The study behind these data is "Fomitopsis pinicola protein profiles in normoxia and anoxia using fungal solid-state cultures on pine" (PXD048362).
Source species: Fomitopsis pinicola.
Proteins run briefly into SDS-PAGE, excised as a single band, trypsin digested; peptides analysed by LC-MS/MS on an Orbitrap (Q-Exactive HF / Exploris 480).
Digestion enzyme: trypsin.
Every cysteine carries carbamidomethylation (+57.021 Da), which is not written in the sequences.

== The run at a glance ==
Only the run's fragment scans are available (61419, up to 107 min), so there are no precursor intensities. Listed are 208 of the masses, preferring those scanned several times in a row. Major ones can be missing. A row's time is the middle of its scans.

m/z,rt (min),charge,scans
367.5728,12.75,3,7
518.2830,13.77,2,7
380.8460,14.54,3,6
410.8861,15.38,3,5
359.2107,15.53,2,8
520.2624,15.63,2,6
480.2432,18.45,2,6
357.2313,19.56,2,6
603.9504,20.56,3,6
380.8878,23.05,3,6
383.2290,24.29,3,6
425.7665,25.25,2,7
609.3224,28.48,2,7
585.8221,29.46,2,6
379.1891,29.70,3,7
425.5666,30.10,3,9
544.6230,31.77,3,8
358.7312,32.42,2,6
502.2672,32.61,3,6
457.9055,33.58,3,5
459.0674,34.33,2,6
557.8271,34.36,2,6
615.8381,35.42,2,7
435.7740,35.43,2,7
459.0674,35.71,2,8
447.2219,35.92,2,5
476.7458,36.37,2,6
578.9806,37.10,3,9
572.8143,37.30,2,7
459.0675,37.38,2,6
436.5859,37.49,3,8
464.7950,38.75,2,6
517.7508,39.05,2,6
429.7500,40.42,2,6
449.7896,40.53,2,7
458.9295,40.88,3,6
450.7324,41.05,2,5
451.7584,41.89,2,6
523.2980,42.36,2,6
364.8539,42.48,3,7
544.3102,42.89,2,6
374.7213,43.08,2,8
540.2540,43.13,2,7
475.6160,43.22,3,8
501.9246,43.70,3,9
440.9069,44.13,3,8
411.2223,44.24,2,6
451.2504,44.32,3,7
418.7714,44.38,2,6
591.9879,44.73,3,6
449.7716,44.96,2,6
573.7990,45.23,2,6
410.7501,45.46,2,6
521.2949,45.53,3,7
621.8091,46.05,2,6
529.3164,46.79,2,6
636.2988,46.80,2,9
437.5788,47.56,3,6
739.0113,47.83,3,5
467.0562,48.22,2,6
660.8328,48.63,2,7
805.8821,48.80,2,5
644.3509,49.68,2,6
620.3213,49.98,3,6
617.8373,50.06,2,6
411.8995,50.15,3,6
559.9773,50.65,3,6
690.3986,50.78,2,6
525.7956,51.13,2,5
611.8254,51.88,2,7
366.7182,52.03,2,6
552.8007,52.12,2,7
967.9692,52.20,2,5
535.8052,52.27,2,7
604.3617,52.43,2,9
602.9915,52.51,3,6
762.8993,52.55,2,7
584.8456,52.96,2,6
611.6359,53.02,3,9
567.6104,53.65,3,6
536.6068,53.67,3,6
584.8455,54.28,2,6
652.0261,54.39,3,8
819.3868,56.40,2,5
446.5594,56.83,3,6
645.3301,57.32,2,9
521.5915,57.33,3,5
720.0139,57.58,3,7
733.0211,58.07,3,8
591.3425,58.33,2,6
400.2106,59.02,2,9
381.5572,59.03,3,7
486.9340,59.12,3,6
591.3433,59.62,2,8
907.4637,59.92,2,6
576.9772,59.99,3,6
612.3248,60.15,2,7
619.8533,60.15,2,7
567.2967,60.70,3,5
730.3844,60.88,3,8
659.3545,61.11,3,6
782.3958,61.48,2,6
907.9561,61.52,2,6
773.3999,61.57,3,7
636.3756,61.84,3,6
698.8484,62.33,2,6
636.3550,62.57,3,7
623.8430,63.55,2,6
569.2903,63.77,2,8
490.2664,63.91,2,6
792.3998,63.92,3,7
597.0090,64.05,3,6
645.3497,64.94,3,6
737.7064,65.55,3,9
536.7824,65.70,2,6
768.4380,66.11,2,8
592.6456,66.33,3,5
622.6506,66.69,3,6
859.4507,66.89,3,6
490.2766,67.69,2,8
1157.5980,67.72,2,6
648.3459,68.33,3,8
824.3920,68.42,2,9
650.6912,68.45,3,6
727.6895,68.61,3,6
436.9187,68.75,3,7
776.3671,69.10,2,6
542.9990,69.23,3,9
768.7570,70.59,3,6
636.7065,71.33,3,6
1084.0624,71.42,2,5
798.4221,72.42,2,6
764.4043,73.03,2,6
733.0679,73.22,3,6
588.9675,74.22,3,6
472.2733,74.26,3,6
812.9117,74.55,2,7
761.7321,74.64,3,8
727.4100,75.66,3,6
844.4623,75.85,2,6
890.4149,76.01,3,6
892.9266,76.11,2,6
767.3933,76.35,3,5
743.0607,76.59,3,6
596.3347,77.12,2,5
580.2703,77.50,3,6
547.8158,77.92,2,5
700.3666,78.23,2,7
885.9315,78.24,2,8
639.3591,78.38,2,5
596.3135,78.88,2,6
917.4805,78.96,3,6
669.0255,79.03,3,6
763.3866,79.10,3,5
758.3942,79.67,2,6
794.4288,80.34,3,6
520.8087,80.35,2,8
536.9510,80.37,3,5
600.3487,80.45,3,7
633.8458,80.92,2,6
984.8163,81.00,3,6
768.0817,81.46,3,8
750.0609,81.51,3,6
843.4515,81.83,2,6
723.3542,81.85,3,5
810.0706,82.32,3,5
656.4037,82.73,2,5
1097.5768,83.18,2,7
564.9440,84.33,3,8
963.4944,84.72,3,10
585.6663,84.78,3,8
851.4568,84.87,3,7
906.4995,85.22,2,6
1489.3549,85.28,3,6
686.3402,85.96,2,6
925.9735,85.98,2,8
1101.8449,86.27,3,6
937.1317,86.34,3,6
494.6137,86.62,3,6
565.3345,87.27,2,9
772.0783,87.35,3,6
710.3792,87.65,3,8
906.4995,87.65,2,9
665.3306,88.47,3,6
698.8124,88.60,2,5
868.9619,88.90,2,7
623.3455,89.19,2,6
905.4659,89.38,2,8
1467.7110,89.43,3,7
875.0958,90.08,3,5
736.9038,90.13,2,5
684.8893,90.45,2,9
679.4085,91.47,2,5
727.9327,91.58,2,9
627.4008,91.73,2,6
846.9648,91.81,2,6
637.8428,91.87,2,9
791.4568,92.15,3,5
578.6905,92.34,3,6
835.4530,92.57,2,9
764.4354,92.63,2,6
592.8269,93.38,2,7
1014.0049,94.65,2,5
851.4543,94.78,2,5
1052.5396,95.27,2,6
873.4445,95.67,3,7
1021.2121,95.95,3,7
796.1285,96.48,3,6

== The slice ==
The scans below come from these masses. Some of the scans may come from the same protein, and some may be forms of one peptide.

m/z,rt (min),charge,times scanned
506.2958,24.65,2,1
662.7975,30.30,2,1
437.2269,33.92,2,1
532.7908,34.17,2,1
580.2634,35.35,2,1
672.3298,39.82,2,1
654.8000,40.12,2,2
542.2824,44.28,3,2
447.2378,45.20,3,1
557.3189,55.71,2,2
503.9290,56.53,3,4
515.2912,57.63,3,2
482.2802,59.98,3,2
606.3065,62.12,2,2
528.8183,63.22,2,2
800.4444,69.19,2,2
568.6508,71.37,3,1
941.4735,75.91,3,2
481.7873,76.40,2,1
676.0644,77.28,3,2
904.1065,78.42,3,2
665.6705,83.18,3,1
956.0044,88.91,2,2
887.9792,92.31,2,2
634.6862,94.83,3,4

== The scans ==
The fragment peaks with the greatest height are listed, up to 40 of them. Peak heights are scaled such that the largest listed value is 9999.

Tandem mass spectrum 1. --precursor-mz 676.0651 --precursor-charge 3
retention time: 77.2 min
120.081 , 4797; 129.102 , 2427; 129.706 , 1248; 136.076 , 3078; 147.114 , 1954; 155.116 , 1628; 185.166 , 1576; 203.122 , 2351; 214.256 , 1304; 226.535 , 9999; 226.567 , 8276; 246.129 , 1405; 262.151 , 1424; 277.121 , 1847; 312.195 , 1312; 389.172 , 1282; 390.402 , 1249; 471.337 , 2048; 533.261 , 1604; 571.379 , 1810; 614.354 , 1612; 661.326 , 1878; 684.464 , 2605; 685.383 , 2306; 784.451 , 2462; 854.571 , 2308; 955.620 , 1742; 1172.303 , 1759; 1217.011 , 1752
Peptide call: KADISVAVATDTGLITPIIK 90%
Source protein: Acetyltransferase component of pyruvate dehydrogenase complex (FOMPIDRAFT_1022106, S8EFU5, Fomitopsis schrenkii)
Annotated peaks:
129.102  y(1)-H2O
147.114  y(1)
571.379  y(5)
614.354  b(6)
684.464  y(6)
685.383  b(7)
784.451  b(8)
854.571  y(8)
955.620  y(9)

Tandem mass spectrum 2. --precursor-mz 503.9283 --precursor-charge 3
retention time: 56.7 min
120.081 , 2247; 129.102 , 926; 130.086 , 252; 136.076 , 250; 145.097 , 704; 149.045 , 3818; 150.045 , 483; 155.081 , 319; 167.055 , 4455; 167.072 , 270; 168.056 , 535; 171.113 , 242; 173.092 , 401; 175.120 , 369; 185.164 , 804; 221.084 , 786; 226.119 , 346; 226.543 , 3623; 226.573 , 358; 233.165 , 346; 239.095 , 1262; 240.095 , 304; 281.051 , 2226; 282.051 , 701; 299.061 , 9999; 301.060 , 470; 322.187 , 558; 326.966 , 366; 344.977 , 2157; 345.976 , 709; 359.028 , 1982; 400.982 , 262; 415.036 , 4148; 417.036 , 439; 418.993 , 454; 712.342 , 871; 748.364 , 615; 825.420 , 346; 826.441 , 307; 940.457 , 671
Peptide call: VLDNKDIGGFEFR 90%
Source protein: 3-isopropylmalate dehydrogenase (FOMPIDRAFT_1025558, S8FBQ9, Fomitopsis schrenkii)
Annotated peaks:
120.081  imm. F
175.120  y(1)
185.164  a(2)
226.119  y(3) 2+
322.187  y(2)
712.342  y(6)
825.420  y(7)
940.457  y(8)

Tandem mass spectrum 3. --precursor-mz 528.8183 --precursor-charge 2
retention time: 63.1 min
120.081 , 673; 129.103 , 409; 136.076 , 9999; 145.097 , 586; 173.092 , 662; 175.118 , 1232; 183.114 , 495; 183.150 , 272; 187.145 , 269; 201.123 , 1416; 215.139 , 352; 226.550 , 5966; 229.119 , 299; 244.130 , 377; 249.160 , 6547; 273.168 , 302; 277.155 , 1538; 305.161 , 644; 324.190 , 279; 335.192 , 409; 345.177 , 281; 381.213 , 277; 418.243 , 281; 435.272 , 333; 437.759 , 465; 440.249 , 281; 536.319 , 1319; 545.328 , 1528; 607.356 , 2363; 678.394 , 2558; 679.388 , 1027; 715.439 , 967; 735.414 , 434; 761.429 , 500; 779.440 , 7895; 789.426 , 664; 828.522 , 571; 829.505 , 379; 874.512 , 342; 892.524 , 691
Peptide call: EVLGLPLSTK 90%
Source protein: Proteasome subunit beta (FOMPIDRAFT_1022687, S8EE17, Fomitopsis schrenkii)
Annotated peaks:
129.103  y(1)-H2O
201.123  a(2)
229.119  b(2)
273.168  y(5) 2+
324.190  b(3)-H2O
335.192  y(3)
381.213  b(4)-H2O
545.328  y(5)
715.439  y(7)
828.522  y(8)
892.524  b(9)-H2O
Probable second peptide in the scan: YLTAATIFR/2 at m/z 528.30, with y(1) 175.118, b(2) 277.155, y(3) 435.272, y(4) 536.319, y(5) 607.356, y(6) 678.394, y(7) 779.440

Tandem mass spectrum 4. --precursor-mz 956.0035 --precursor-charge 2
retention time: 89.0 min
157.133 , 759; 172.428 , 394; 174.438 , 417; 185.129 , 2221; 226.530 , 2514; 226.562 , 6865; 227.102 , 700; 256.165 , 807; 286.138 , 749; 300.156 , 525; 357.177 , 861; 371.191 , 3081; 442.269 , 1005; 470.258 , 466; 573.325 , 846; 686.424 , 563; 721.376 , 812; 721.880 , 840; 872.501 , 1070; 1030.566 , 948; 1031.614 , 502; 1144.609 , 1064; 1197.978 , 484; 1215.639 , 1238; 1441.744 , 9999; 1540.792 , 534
Peptide call: ALADVPEANSAWLGEVIR 99%
Source protein: Acetyltransferase component of pyruvate dehydrogenase complex (FOMPIDRAFT_1022106, S8EFU5, Fomitopsis schrenkii)
Annotated peaks:
157.133  a(2)
185.129  b(2)
227.102  int(PE)
256.165  b(3)
286.138  int(ADV)
300.156  int(LAD)
371.191  b(4)
470.258  b(5)
573.325  y(5)
686.424  y(6)
721.376  y(13) 2+
721.880  y(13) 2+ isotope
872.501  y(7)
1030.566  y(9)
1144.609  y(10)
1215.639  y(11)
1441.744  y(13)
1540.792  y(14)

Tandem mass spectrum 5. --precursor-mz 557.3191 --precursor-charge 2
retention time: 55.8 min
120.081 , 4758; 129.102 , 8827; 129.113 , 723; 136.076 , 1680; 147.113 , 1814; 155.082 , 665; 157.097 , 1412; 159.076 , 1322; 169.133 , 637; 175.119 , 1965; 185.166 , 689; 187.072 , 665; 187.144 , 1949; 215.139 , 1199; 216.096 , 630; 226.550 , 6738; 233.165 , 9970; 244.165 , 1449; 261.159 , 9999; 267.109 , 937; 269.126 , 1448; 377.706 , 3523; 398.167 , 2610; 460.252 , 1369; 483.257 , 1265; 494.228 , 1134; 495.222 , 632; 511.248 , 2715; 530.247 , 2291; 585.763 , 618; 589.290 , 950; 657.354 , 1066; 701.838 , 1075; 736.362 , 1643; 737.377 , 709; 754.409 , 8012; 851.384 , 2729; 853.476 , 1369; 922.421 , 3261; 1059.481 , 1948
Peptide call: LFVPGNELPK 99%
Source protein: Proteasome subunit beta (FOMPIDRAFT_1022687, S8EE17, Fomitopsis schrenkii)
Annotated peaks:
120.081  imm. F
129.102  y(1)-H2O
147.113  y(1)
155.082  int(PG)
233.165  a(2)
244.165  y(2)
261.159  b(2)
269.126  int(PGN)
377.706  y(7) 2+
398.167  int(PGNE)
511.248  int(PGNEL)
657.354  y(6)
737.377  y(7)-NH3
754.409  y(7)
853.476  y(8)
Probable second peptide in the scan: GVLTIEHADFEGVER/3 at m/z 557.95, with b(2) 157.097, y(1) 175.119, y(4) 460.252, y(5) 589.290, y(6) 736.362, y(7) 851.384, y(8) 922.421, y(9) 1059.481

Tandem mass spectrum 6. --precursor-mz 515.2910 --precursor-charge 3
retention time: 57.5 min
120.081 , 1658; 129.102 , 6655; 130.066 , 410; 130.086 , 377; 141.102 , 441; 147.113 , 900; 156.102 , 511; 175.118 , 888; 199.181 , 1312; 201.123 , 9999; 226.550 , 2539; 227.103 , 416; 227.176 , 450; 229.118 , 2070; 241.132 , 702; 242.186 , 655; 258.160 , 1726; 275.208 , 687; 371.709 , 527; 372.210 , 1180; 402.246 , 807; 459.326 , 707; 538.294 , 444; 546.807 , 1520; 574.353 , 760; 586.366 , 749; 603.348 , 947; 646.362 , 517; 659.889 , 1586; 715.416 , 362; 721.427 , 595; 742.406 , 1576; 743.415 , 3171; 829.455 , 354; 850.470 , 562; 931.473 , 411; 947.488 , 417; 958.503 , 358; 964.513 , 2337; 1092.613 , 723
Peptide call: none found

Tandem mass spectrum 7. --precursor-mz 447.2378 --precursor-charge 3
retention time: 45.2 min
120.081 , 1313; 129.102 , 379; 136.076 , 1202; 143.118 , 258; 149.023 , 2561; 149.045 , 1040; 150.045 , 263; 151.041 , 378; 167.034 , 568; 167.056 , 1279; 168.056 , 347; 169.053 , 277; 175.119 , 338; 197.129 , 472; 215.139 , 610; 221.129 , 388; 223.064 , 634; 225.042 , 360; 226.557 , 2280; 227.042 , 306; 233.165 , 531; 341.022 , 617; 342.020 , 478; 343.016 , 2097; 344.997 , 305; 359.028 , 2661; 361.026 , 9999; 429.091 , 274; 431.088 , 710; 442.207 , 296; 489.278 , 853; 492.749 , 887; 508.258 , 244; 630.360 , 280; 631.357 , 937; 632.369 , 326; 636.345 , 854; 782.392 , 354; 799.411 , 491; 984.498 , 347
Peptide call: ELIGGAYFGERK 85%
Source protein: 3-isopropylmalate dehydrogenase (FOMPIDRAFT_1025558, S8FBQ9, Fomitopsis schrenkii)
Annotated peaks:
120.081  imm. F
129.102  y(1)-H2O
136.076  imm. Y
215.139  a(2)
489.278  y(4)
492.749  y(9) 2+
636.345  y(5)
799.411  y(6)
984.498  y(9)

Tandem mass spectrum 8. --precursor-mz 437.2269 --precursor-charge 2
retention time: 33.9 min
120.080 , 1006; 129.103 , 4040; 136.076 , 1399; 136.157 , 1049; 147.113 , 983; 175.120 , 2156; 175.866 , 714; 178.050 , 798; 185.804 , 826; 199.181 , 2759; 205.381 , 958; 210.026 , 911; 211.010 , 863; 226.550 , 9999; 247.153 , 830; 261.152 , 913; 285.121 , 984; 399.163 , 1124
Peptide call: not identified

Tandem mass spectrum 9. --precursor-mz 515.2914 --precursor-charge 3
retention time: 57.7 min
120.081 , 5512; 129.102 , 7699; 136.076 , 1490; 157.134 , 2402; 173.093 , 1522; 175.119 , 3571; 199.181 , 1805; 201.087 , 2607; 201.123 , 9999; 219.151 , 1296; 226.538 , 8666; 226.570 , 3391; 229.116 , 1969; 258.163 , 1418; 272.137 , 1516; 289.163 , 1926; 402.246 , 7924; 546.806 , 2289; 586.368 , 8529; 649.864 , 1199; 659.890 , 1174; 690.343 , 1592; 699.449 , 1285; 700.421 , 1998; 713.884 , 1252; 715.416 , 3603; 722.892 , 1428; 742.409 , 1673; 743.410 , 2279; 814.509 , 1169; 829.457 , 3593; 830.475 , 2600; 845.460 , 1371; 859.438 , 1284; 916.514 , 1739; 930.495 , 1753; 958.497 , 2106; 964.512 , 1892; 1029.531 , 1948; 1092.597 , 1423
Peptide call: unassigned

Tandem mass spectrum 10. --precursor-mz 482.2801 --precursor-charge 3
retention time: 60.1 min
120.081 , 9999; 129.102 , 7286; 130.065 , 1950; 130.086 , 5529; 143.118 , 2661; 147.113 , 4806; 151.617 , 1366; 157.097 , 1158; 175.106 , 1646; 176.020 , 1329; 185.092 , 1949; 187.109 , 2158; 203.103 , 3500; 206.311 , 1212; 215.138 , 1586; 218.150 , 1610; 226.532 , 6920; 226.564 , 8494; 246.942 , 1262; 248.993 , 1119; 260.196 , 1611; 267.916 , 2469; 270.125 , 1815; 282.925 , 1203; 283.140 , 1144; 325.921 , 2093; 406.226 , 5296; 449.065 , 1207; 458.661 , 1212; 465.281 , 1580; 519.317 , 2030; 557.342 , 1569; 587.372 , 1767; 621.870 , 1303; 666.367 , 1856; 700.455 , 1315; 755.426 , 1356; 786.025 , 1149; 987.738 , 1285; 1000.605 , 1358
Peptide call: TTEIGDKIVEVLK 99%
Source protein: 3-isopropylmalate dehydrogenase (FOMPIDRAFT_1025558, S8FBQ9, Fomitopsis schrenkii)
Annotated peaks:
129.102  y(1)-H2O
130.086  y(1)-NH3
147.113  y(1)
175.106  a(2)
185.092  b(2)-H2O
203.103  b(2)
260.196  y(2)
557.342  y(10) 2+
587.372  y(5)
621.870  y(11) 2+
700.455  y(6)
1000.605  y(9)

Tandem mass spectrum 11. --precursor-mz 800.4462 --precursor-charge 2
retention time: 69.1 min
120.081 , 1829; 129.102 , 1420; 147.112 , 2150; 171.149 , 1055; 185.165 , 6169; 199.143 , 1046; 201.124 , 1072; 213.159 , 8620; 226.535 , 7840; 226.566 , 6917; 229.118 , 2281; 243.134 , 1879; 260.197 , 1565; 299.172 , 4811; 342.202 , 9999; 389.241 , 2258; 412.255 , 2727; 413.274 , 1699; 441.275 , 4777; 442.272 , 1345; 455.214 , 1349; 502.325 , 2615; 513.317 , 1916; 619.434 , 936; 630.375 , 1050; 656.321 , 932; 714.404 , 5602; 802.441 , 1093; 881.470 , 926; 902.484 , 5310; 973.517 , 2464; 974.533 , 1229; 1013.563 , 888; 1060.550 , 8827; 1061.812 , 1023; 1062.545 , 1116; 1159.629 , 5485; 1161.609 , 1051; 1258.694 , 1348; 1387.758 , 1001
Peptide call: VLEVVSATSPDIELK 99%
Source protein: 3-isopropylmalate dehydrogenase (FOMPIDRAFT_1025558, S8FBQ9, Fomitopsis schrenkii)
Annotated peaks:
129.102  y(1)-H2O
147.112  y(1)
171.149  int(VV-CO)
185.165  a(2)
199.143  int(VV)
201.124  int(EV-CO)
213.159  b(2)
229.118  int(EV)
243.134  int(LE)
260.197  y(2)
342.202  b(3)
389.241  y(3)
413.274  a(4)
441.275  b(4)
455.214  int(PDIE)
502.325  y(4)
714.404  y(6)
902.484  y(8)
973.517  y(9)
1060.550  y(10)
1159.629  y(11)
1258.694  y(12)
1387.758  y(13)

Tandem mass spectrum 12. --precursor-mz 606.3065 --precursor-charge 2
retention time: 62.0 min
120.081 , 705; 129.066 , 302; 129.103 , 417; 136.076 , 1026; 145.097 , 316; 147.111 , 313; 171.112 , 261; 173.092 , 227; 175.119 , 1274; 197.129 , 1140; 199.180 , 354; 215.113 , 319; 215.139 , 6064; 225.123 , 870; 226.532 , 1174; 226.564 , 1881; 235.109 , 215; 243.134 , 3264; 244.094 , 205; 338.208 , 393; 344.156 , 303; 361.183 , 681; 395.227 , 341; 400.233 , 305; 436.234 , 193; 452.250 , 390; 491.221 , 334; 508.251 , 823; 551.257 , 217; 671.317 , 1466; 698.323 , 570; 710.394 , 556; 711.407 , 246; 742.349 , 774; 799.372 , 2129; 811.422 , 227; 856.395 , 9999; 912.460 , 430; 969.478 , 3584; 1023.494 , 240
Relative to scan 7, the neutral mass is about 128.09 Da lighter. Shifted by that mass: scan 7's y(4) to 361.183 (y(3) here), y(5) to 508.251 (y(4) here), y(6) to 671.317 (y(5) here), y(9) to 856.395 (y(8) here).
Peptide call: ELIGGAYFGER 99%
Source protein: 3-isopropylmalate dehydrogenase (FOMPIDRAFT_1025558, S8FBQ9, Fomitopsis schrenkii)
Annotated peaks:
120.081  imm. F
129.066  int(GA)
136.076  imm. Y
171.112  int(IG)
175.119  y(1)
215.139  a(2)
225.123  b(2)-H2O
235.109  int(AY)
243.134  b(2)
338.208  b(3)-H2O
344.156  y(3)-NH3
361.183  y(3)
395.227  b(4)-H2O
452.250  b(5)-H2O
491.221  y(4)-NH3
508.251  y(4)
671.317  y(5)
742.349  y(6)
799.372  y(7)
856.395  y(8)
969.478  y(9)

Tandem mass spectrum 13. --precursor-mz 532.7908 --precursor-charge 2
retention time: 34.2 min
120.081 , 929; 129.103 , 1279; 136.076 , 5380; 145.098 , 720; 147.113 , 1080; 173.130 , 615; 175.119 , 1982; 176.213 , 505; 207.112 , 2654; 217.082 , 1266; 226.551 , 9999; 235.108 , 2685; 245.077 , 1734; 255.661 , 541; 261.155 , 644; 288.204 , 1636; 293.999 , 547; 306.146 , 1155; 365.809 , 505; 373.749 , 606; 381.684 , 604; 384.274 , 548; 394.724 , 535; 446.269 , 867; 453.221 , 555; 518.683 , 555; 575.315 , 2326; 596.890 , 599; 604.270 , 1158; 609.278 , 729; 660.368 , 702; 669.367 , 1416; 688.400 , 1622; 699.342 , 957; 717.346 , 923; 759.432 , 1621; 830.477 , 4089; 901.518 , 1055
Peptide call: YAAAIETAVR 99%
Source protein: 3-isopropylmalate dehydrogenase (FOMPIDRAFT_1025558, S8FBQ9, Fomitopsis schrenkii)
Annotated peaks:
136.076  imm. Y
175.119  y(1)
207.112  a(2)
235.108  b(2)
306.146  b(3)
446.269  y(4)
575.315  y(5)
688.400  y(6)
759.432  y(7)
830.477  y(8)
901.518  y(9)

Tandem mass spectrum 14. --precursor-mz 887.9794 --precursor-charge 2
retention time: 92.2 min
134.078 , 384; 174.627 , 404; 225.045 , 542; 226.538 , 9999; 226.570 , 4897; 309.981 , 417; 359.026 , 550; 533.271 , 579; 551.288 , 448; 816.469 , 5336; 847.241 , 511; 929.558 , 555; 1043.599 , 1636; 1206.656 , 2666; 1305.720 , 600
Peptide call: EVGPSVYNIPLGGGLFR 90%
Source protein: Proteasome subunit beta (FOMPIDRAFT_1022687, S8EE17, Fomitopsis schrenkii)
Annotated peaks:
551.288  b(6)-H2O
816.469  y(8)
929.558  y(9)
1043.599  y(10)
1206.656  y(11)
1305.720  y(12)

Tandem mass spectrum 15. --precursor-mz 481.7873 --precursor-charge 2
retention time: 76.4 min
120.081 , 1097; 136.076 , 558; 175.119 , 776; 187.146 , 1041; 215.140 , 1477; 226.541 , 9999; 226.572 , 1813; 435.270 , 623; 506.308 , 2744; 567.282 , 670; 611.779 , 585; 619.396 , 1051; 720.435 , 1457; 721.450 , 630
Peptide call: ELTIALFR 99%
Source protein: SAPS-domain-containing protein (FOMPIDRAFT_1033192, S8DU80, Fomitopsis schrenkii)
Annotated peaks:
120.081  imm. F
175.119  y(1)
215.140  a(2)
435.270  y(3)
506.308  y(4)
619.396  y(5)
720.435  y(6)

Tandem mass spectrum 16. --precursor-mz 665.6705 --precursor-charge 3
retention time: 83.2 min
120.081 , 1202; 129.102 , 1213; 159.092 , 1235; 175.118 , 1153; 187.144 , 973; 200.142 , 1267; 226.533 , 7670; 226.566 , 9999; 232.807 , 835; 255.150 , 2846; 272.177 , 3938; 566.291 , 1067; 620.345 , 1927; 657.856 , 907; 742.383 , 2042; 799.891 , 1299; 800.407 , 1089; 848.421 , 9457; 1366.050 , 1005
Peptide call: none found

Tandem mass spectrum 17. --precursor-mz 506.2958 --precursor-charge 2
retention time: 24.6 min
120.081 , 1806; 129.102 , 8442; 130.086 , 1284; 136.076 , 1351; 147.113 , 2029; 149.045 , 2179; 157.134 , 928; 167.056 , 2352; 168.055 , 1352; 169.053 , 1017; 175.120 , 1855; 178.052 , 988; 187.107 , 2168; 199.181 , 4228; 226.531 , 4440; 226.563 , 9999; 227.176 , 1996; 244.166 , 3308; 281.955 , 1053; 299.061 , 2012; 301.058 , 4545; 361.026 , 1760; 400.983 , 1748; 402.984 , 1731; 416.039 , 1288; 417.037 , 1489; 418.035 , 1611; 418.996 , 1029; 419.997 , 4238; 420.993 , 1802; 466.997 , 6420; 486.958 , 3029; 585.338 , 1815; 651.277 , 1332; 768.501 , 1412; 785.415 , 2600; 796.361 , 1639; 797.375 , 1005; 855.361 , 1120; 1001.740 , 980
Peptide call: LLAEAAQAPK 75%
Source protein: Protein kinase domain-containing protein (FOMPIDRAFT_121449, S8ECN5, Fomitopsis schrenkii), if the peptide is right
Annotated peaks:
129.102  y(1)-H2O
130.086  y(1)-NH3
147.113  y(1)
199.181  a(2)
227.176  b(2)
244.166  y(2)
585.338  y(6)
785.415  y(8)

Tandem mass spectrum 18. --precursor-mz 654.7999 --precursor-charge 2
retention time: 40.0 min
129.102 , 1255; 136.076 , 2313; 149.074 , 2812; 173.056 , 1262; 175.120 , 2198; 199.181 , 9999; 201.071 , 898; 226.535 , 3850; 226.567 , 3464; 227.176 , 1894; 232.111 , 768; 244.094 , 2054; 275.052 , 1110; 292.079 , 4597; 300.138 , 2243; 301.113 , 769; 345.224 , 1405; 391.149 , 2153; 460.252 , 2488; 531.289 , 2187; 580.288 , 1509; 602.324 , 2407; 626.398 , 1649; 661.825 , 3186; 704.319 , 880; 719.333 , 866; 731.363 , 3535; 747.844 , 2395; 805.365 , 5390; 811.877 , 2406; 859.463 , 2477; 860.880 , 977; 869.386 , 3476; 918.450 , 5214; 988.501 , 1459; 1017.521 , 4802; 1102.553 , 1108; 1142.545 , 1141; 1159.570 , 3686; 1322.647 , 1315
Peptide call: MCVITEDGVER 99%
Source protein: Proteasome subunit beta (FOMPIDRAFT_1022687, S8EE17, Fomitopsis schrenkii)
Annotated peaks:
175.120  y(1)
292.079  b(2)
391.149  b(3)
460.252  y(4)
704.319  y(6)
805.365  y(7)
918.450  y(8)
1017.521  y(9)
Probable second peptide in the scan: LLDGAGDYGNEKEAGEGLR/3 at m/z 655.32, with b(2) 227.176, y(3) 345.224, y(5) 531.289, y(6) 602.324, y(7) 731.363, y(8) 859.463, y(9) 988.501, y(10) 1102.553, y(11) 1159.570

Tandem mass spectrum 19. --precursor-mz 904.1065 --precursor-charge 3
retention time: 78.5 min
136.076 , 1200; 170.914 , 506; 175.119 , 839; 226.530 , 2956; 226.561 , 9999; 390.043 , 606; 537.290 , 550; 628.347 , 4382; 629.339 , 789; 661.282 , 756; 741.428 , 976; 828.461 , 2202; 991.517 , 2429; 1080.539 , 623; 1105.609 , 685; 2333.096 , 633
Peptide call: ELGQAAQPDVAYDTM(+15.99)IYSIPEVQR 90%
Source protein: 3-isopropylmalate dehydrogenase (FOMPIDRAFT_1025558, S8FBQ9, Fomitopsis schrenkii)
Annotated peaks:
136.076  imm. Y
175.119  y(1)
628.347  y(5)
661.282  int(PDVAYD)
741.428  y(6)
828.461  y(7)
991.517  y(8)
1080.539  b(11)

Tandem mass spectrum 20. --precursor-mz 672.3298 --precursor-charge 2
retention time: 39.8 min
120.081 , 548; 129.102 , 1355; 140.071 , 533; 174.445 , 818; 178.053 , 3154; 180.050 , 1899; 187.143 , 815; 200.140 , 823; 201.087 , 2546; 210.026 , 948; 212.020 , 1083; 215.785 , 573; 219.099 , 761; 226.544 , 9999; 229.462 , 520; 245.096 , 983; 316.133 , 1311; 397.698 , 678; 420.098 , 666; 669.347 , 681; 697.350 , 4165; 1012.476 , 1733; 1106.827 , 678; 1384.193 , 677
Peptide call: KAGDEPVPM(+15.99)AIEA 90%
Source protein: Proteasome subunit beta (FOMPIDRAFT_1022687, S8EE17, Fomitopsis schrenkii)
Annotated peaks:
200.140  b(2)
201.087  y(2)-H2O
219.099  y(2)
316.133  int(PM(+15.99)A)
697.350  b(7)
1012.476  b(10)

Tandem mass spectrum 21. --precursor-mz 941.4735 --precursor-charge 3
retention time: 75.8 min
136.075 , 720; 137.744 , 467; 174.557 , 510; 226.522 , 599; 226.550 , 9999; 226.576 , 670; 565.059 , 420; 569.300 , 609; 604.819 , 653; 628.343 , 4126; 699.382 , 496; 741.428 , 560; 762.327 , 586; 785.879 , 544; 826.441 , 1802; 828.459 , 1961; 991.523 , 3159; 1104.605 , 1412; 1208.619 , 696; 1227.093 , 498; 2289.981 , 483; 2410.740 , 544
Against scan 19, the neutral mass is about 112.10 Da heavier. The peaks in common include scan 19's y(5), y(6), y(7) and y(8).
Peptide call: KELGQAAQPDVAYDTMIYSIPEVQR 90%
Source protein: 3-isopropylmalate dehydrogenase (FOMPIDRAFT_1025558, S8FBQ9, Fomitopsis schrenkii)
Annotated peaks:
136.075  imm. Y
569.300  b(11) 2+
604.819  b(12) 2+
628.343  y(5)
741.428  y(6)
785.879  b(15)-NH3 2+
826.441  b(8)
828.459  y(7)
991.523  y(8)
1104.605  y(9)
1208.619  b(12)

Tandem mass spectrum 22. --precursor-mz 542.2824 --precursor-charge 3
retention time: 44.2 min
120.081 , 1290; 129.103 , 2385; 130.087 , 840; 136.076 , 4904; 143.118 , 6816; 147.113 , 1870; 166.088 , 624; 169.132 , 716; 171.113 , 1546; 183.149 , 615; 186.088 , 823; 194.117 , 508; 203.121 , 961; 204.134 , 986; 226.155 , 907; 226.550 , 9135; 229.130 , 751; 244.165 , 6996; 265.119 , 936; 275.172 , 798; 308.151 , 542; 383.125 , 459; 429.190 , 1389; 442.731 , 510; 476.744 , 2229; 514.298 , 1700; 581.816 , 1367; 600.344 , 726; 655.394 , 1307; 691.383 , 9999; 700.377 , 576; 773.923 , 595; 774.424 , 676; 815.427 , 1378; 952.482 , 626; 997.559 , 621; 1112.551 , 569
Peptide call: GLYEPIHGSAPDIAGK 99%
Source protein: 3-isopropylmalate dehydrogenase (FOMPIDRAFT_1025558, S8FBQ9, Fomitopsis schrenkii)
Annotated peaks:
129.103  y(1)-H2O
130.087  y(1)-NH3
136.076  imm. Y
143.118  a(2)
147.113  y(1)
171.113  b(2)
204.134  y(2)
275.172  y(3)
476.744  y(10) 2+
581.816  y(12) 2+
815.427  y(9)
952.482  y(10)

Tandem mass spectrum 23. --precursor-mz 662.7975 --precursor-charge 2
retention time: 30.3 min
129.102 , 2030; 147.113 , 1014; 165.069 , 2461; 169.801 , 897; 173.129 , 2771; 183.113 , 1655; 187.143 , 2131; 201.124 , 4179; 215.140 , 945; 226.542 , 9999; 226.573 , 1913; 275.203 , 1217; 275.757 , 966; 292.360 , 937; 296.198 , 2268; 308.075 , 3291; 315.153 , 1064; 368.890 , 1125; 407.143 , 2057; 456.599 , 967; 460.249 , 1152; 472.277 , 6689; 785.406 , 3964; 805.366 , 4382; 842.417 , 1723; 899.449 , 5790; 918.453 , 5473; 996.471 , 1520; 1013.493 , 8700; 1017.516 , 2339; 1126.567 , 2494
Relative to scan 18, this peptide measures about 16.00 Da heavier. Shared peaks include scan 18's y(4), y(7), y(8) and y(9). Shifted by that mass: scan 18's b(2) to 308.075, b(3) to 407.143.
Peptide call: M(+15.99)CVITEDGVER 90%
Source protein: Proteasome subunit beta (FOMPIDRAFT_1022687, S8EE17, Fomitopsis schrenkii)
Annotated peaks:
308.075  b(2)
407.143  b(3)
460.249  y(4)
805.366  y(7)
918.453  y(8)
1017.516  y(9)

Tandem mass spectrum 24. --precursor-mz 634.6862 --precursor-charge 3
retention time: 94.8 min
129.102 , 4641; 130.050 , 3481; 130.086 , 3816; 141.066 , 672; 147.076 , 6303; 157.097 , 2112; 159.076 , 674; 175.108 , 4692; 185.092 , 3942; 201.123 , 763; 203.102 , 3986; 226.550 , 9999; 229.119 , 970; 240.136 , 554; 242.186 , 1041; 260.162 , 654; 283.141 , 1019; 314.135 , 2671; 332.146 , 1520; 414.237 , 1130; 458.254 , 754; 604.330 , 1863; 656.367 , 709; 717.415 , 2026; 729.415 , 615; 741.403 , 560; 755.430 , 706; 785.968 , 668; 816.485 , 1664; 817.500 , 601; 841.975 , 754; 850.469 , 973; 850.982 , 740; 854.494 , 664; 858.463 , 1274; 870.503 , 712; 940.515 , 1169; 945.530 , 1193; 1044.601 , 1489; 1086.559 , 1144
Relative to scan 10, the neutral mass is about 457.22 Da heavier. The peaks in common include that scan's b(2). Moved by the same mass, divided by the ion's charge: scan 10's y(1) to 604.330 (y(5) here), y(2) to 717.415 (y(6) here), y(5) to 1044.601 (y(9) here), y(10) 2+ to 785.968 (y(14) 2+ here), y(11) 2+ to 850.469 (y(15) 2+ here).
Peptide call: TTEIGDKIVEVLKESLQ 99%
Source protein: 3-isopropylmalate dehydrogenase (FOMPIDRAFT_1025558, S8FBQ9, Fomitopsis schrenkii)
Annotated peaks:
130.050  y(1)-NH3
147.076  y(1)
175.108  a(2)
185.092  b(2)-H2O
201.123  int(SL)
203.102  b(2)
229.119  int(VE)
242.186  int(KI)
260.162  y(2)
314.135  b(3)-H2O
332.146  b(3)
414.237  int(IGDK)
604.330  y(5)
717.415  y(6)
729.415  y(13) 2+
785.968  y(14) 2+
816.485  y(7)
841.975  y(15)-NH3 2+
850.469  y(15) 2+
858.463  b(8)
940.515  b(9)-NH3
945.530  y(8)
1044.601  y(9)
1086.559  b(10)

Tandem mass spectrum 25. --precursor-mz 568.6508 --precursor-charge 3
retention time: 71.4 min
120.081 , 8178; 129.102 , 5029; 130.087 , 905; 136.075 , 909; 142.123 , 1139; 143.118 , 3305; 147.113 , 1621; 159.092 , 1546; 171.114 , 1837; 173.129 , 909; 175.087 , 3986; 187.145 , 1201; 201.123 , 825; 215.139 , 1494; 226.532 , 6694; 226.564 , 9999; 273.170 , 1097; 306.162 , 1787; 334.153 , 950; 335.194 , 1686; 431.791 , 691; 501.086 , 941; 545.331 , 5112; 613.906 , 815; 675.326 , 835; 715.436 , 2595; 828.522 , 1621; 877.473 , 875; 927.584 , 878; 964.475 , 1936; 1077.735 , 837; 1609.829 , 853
Compared with scan 3, the neutral mass is about 647.31 Da heavier. The peaks in common include that scan's y(3), y(5), y(5) 2+, y(7) and y(8).
Peptide call: FWEGKEVLGLPLSTK 99%
Source protein: Proteasome subunit beta (FOMPIDRAFT_1022687, S8EE17, Fomitopsis schrenkii)
Annotated peaks:
120.081  imm. F
129.102  y(1)-H2O
130.087  y(1)-NH3
147.113  y(1)
159.092  y(3)-H2O 2+
273.170  y(5) 2+
306.162  a(2)
334.153  b(2)
335.194  y(3)
545.331  y(5)
715.436  y(7)
828.522  y(8)
927.584  y(9)

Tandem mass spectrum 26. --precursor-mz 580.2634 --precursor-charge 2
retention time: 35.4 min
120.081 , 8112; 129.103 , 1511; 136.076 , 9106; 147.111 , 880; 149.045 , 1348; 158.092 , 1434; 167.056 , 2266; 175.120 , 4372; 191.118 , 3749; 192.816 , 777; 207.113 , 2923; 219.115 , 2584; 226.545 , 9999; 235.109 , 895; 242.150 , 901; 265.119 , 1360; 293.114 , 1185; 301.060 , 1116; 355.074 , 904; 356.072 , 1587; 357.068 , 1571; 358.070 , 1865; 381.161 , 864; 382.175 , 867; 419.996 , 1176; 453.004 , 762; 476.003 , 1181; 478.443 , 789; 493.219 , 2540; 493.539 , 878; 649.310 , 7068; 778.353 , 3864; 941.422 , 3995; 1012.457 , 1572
Peptide call: FAYEGVGTCR 99%
Source protein: Dihydroorotate dehydrogenase (quinone), mitochondrial (DAEQUDRAFT_678316, A0A165LLP7, Daedalea quercina)
Annotated peaks:
120.081  imm. F
136.076  imm. Y
158.092  y(1)-NH3
175.120  y(1)
191.118  a(2)
207.113  int(AY-CO)
219.115  b(2)
235.109  int(AY)
265.119  int(YE-CO)
293.114  int(YE)
381.161  y(7)-NH3 2+
382.175  b(3)
493.219  y(4)
649.310  y(6)
778.353  y(7)
941.422  y(8)
1012.457  y(9)

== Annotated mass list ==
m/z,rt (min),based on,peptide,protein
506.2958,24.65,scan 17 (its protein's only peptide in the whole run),LLAEAAQAPK (uncertain),"Protein kinase domain-containing protein (S8ECN5), if the peptide is right (rests on one peptide)"
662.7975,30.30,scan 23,M(+15.99)CVITEDGVER,Proteasome subunit beta (S8EE17)
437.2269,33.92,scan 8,unlabelled,-
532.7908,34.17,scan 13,YAAAIETAVR,3-isopropylmalate dehydrogenase (S8FBQ9)
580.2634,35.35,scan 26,FAYEGVGTCR,"Dihydroorotate dehydrogenase (quinone), mitochondrial (A0A165LLP7)"
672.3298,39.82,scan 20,KAGDEPVPM(+15.99)AIEA,Proteasome subunit beta (S8EE17)
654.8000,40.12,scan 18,MCVITEDGVER,Proteasome subunit beta (S8EE17)
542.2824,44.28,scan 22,GLYEPIHGSAPDIAGK,3-isopropylmalate dehydrogenase (S8FBQ9)
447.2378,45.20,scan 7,ELIGGAYFGERK,3-isopropylmalate dehydrogenase (S8FBQ9)
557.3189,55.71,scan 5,LFVPGNELPK,Proteasome subunit beta (S8EE17)
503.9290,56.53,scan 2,VLDNKDIGGFEFR,3-isopropylmalate dehydrogenase (S8FBQ9)
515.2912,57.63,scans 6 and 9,unlabelled,-
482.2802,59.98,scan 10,TTEIGDKIVEVLK,3-isopropylmalate dehydrogenase (S8FBQ9)
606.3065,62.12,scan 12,ELIGGAYFGER,3-isopropylmalate dehydrogenase (S8FBQ9)
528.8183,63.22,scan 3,EVLGLPLSTK,Proteasome subunit beta (S8EE17)
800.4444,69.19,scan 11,VLEVVSATSPDIELK,3-isopropylmalate dehydrogenase (S8FBQ9)
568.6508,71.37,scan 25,FWEGKEVLGLPLSTK,Proteasome subunit beta (S8EE17)
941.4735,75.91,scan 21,KELGQAAQPDVAYDTMIYSIPEVQR,3-isopropylmalate dehydrogenase (S8FBQ9)
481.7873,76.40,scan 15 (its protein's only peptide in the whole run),ELTIALFR,SAPS-domain-containing protein (S8DU80) (rests on one peptide)
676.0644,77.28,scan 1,KADISVAVATDTGLITPIIK,Acetyltransferase component of pyruvate dehydrogenase complex (S8EFU5)
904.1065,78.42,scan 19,ELGQAAQPDVAYDTM(+15.99)IYSIPEVQR,3-isopropylmalate dehydrogenase (S8FBQ9)
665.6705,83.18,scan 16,unlabelled,-
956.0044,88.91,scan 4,ALADVPEANSAWLGEVIR,Acetyltransferase component of pyruvate dehydrogenase complex (S8EFU5)
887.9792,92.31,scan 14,EVGPSVYNIPLGGGLFR,Proteasome subunit beta (S8EE17)
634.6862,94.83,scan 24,TTEIGDKIVEVLKESLQ,3-isopropylmalate dehydrogenase (S8FBQ9)

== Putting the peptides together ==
- Scans 1 and 4: 2 peptides of Acetyltransferase component of pyruvate dehydrogenase complex (FOMPIDRAFT_1022106, S8EFU5, Fomitopsis schrenkii). These scans cover residues 289-306 and 310-329 of its 450 residues.
- Scans 2, 7, 10, 11, 12, 13, 19, 21, 22 and 24: 10 peptides of 3-isopropylmalate dehydrogenase (FOMPIDRAFT_1025558, S8FBQ9, Fomitopsis schrenkii). These scans cover residues 27-41, 139-174, 295-310, 335-344, 346-358 and 368-384 of its 384 residues.
- Scans 3, 5, 14, 18, 20, 23 and 25: 6 peptides of Proteasome subunit beta (FOMPIDRAFT_1022687, S8EE17, Fomitopsis schrenkii). These scans cover residues 123-139 and 193-241 of its 241 residues.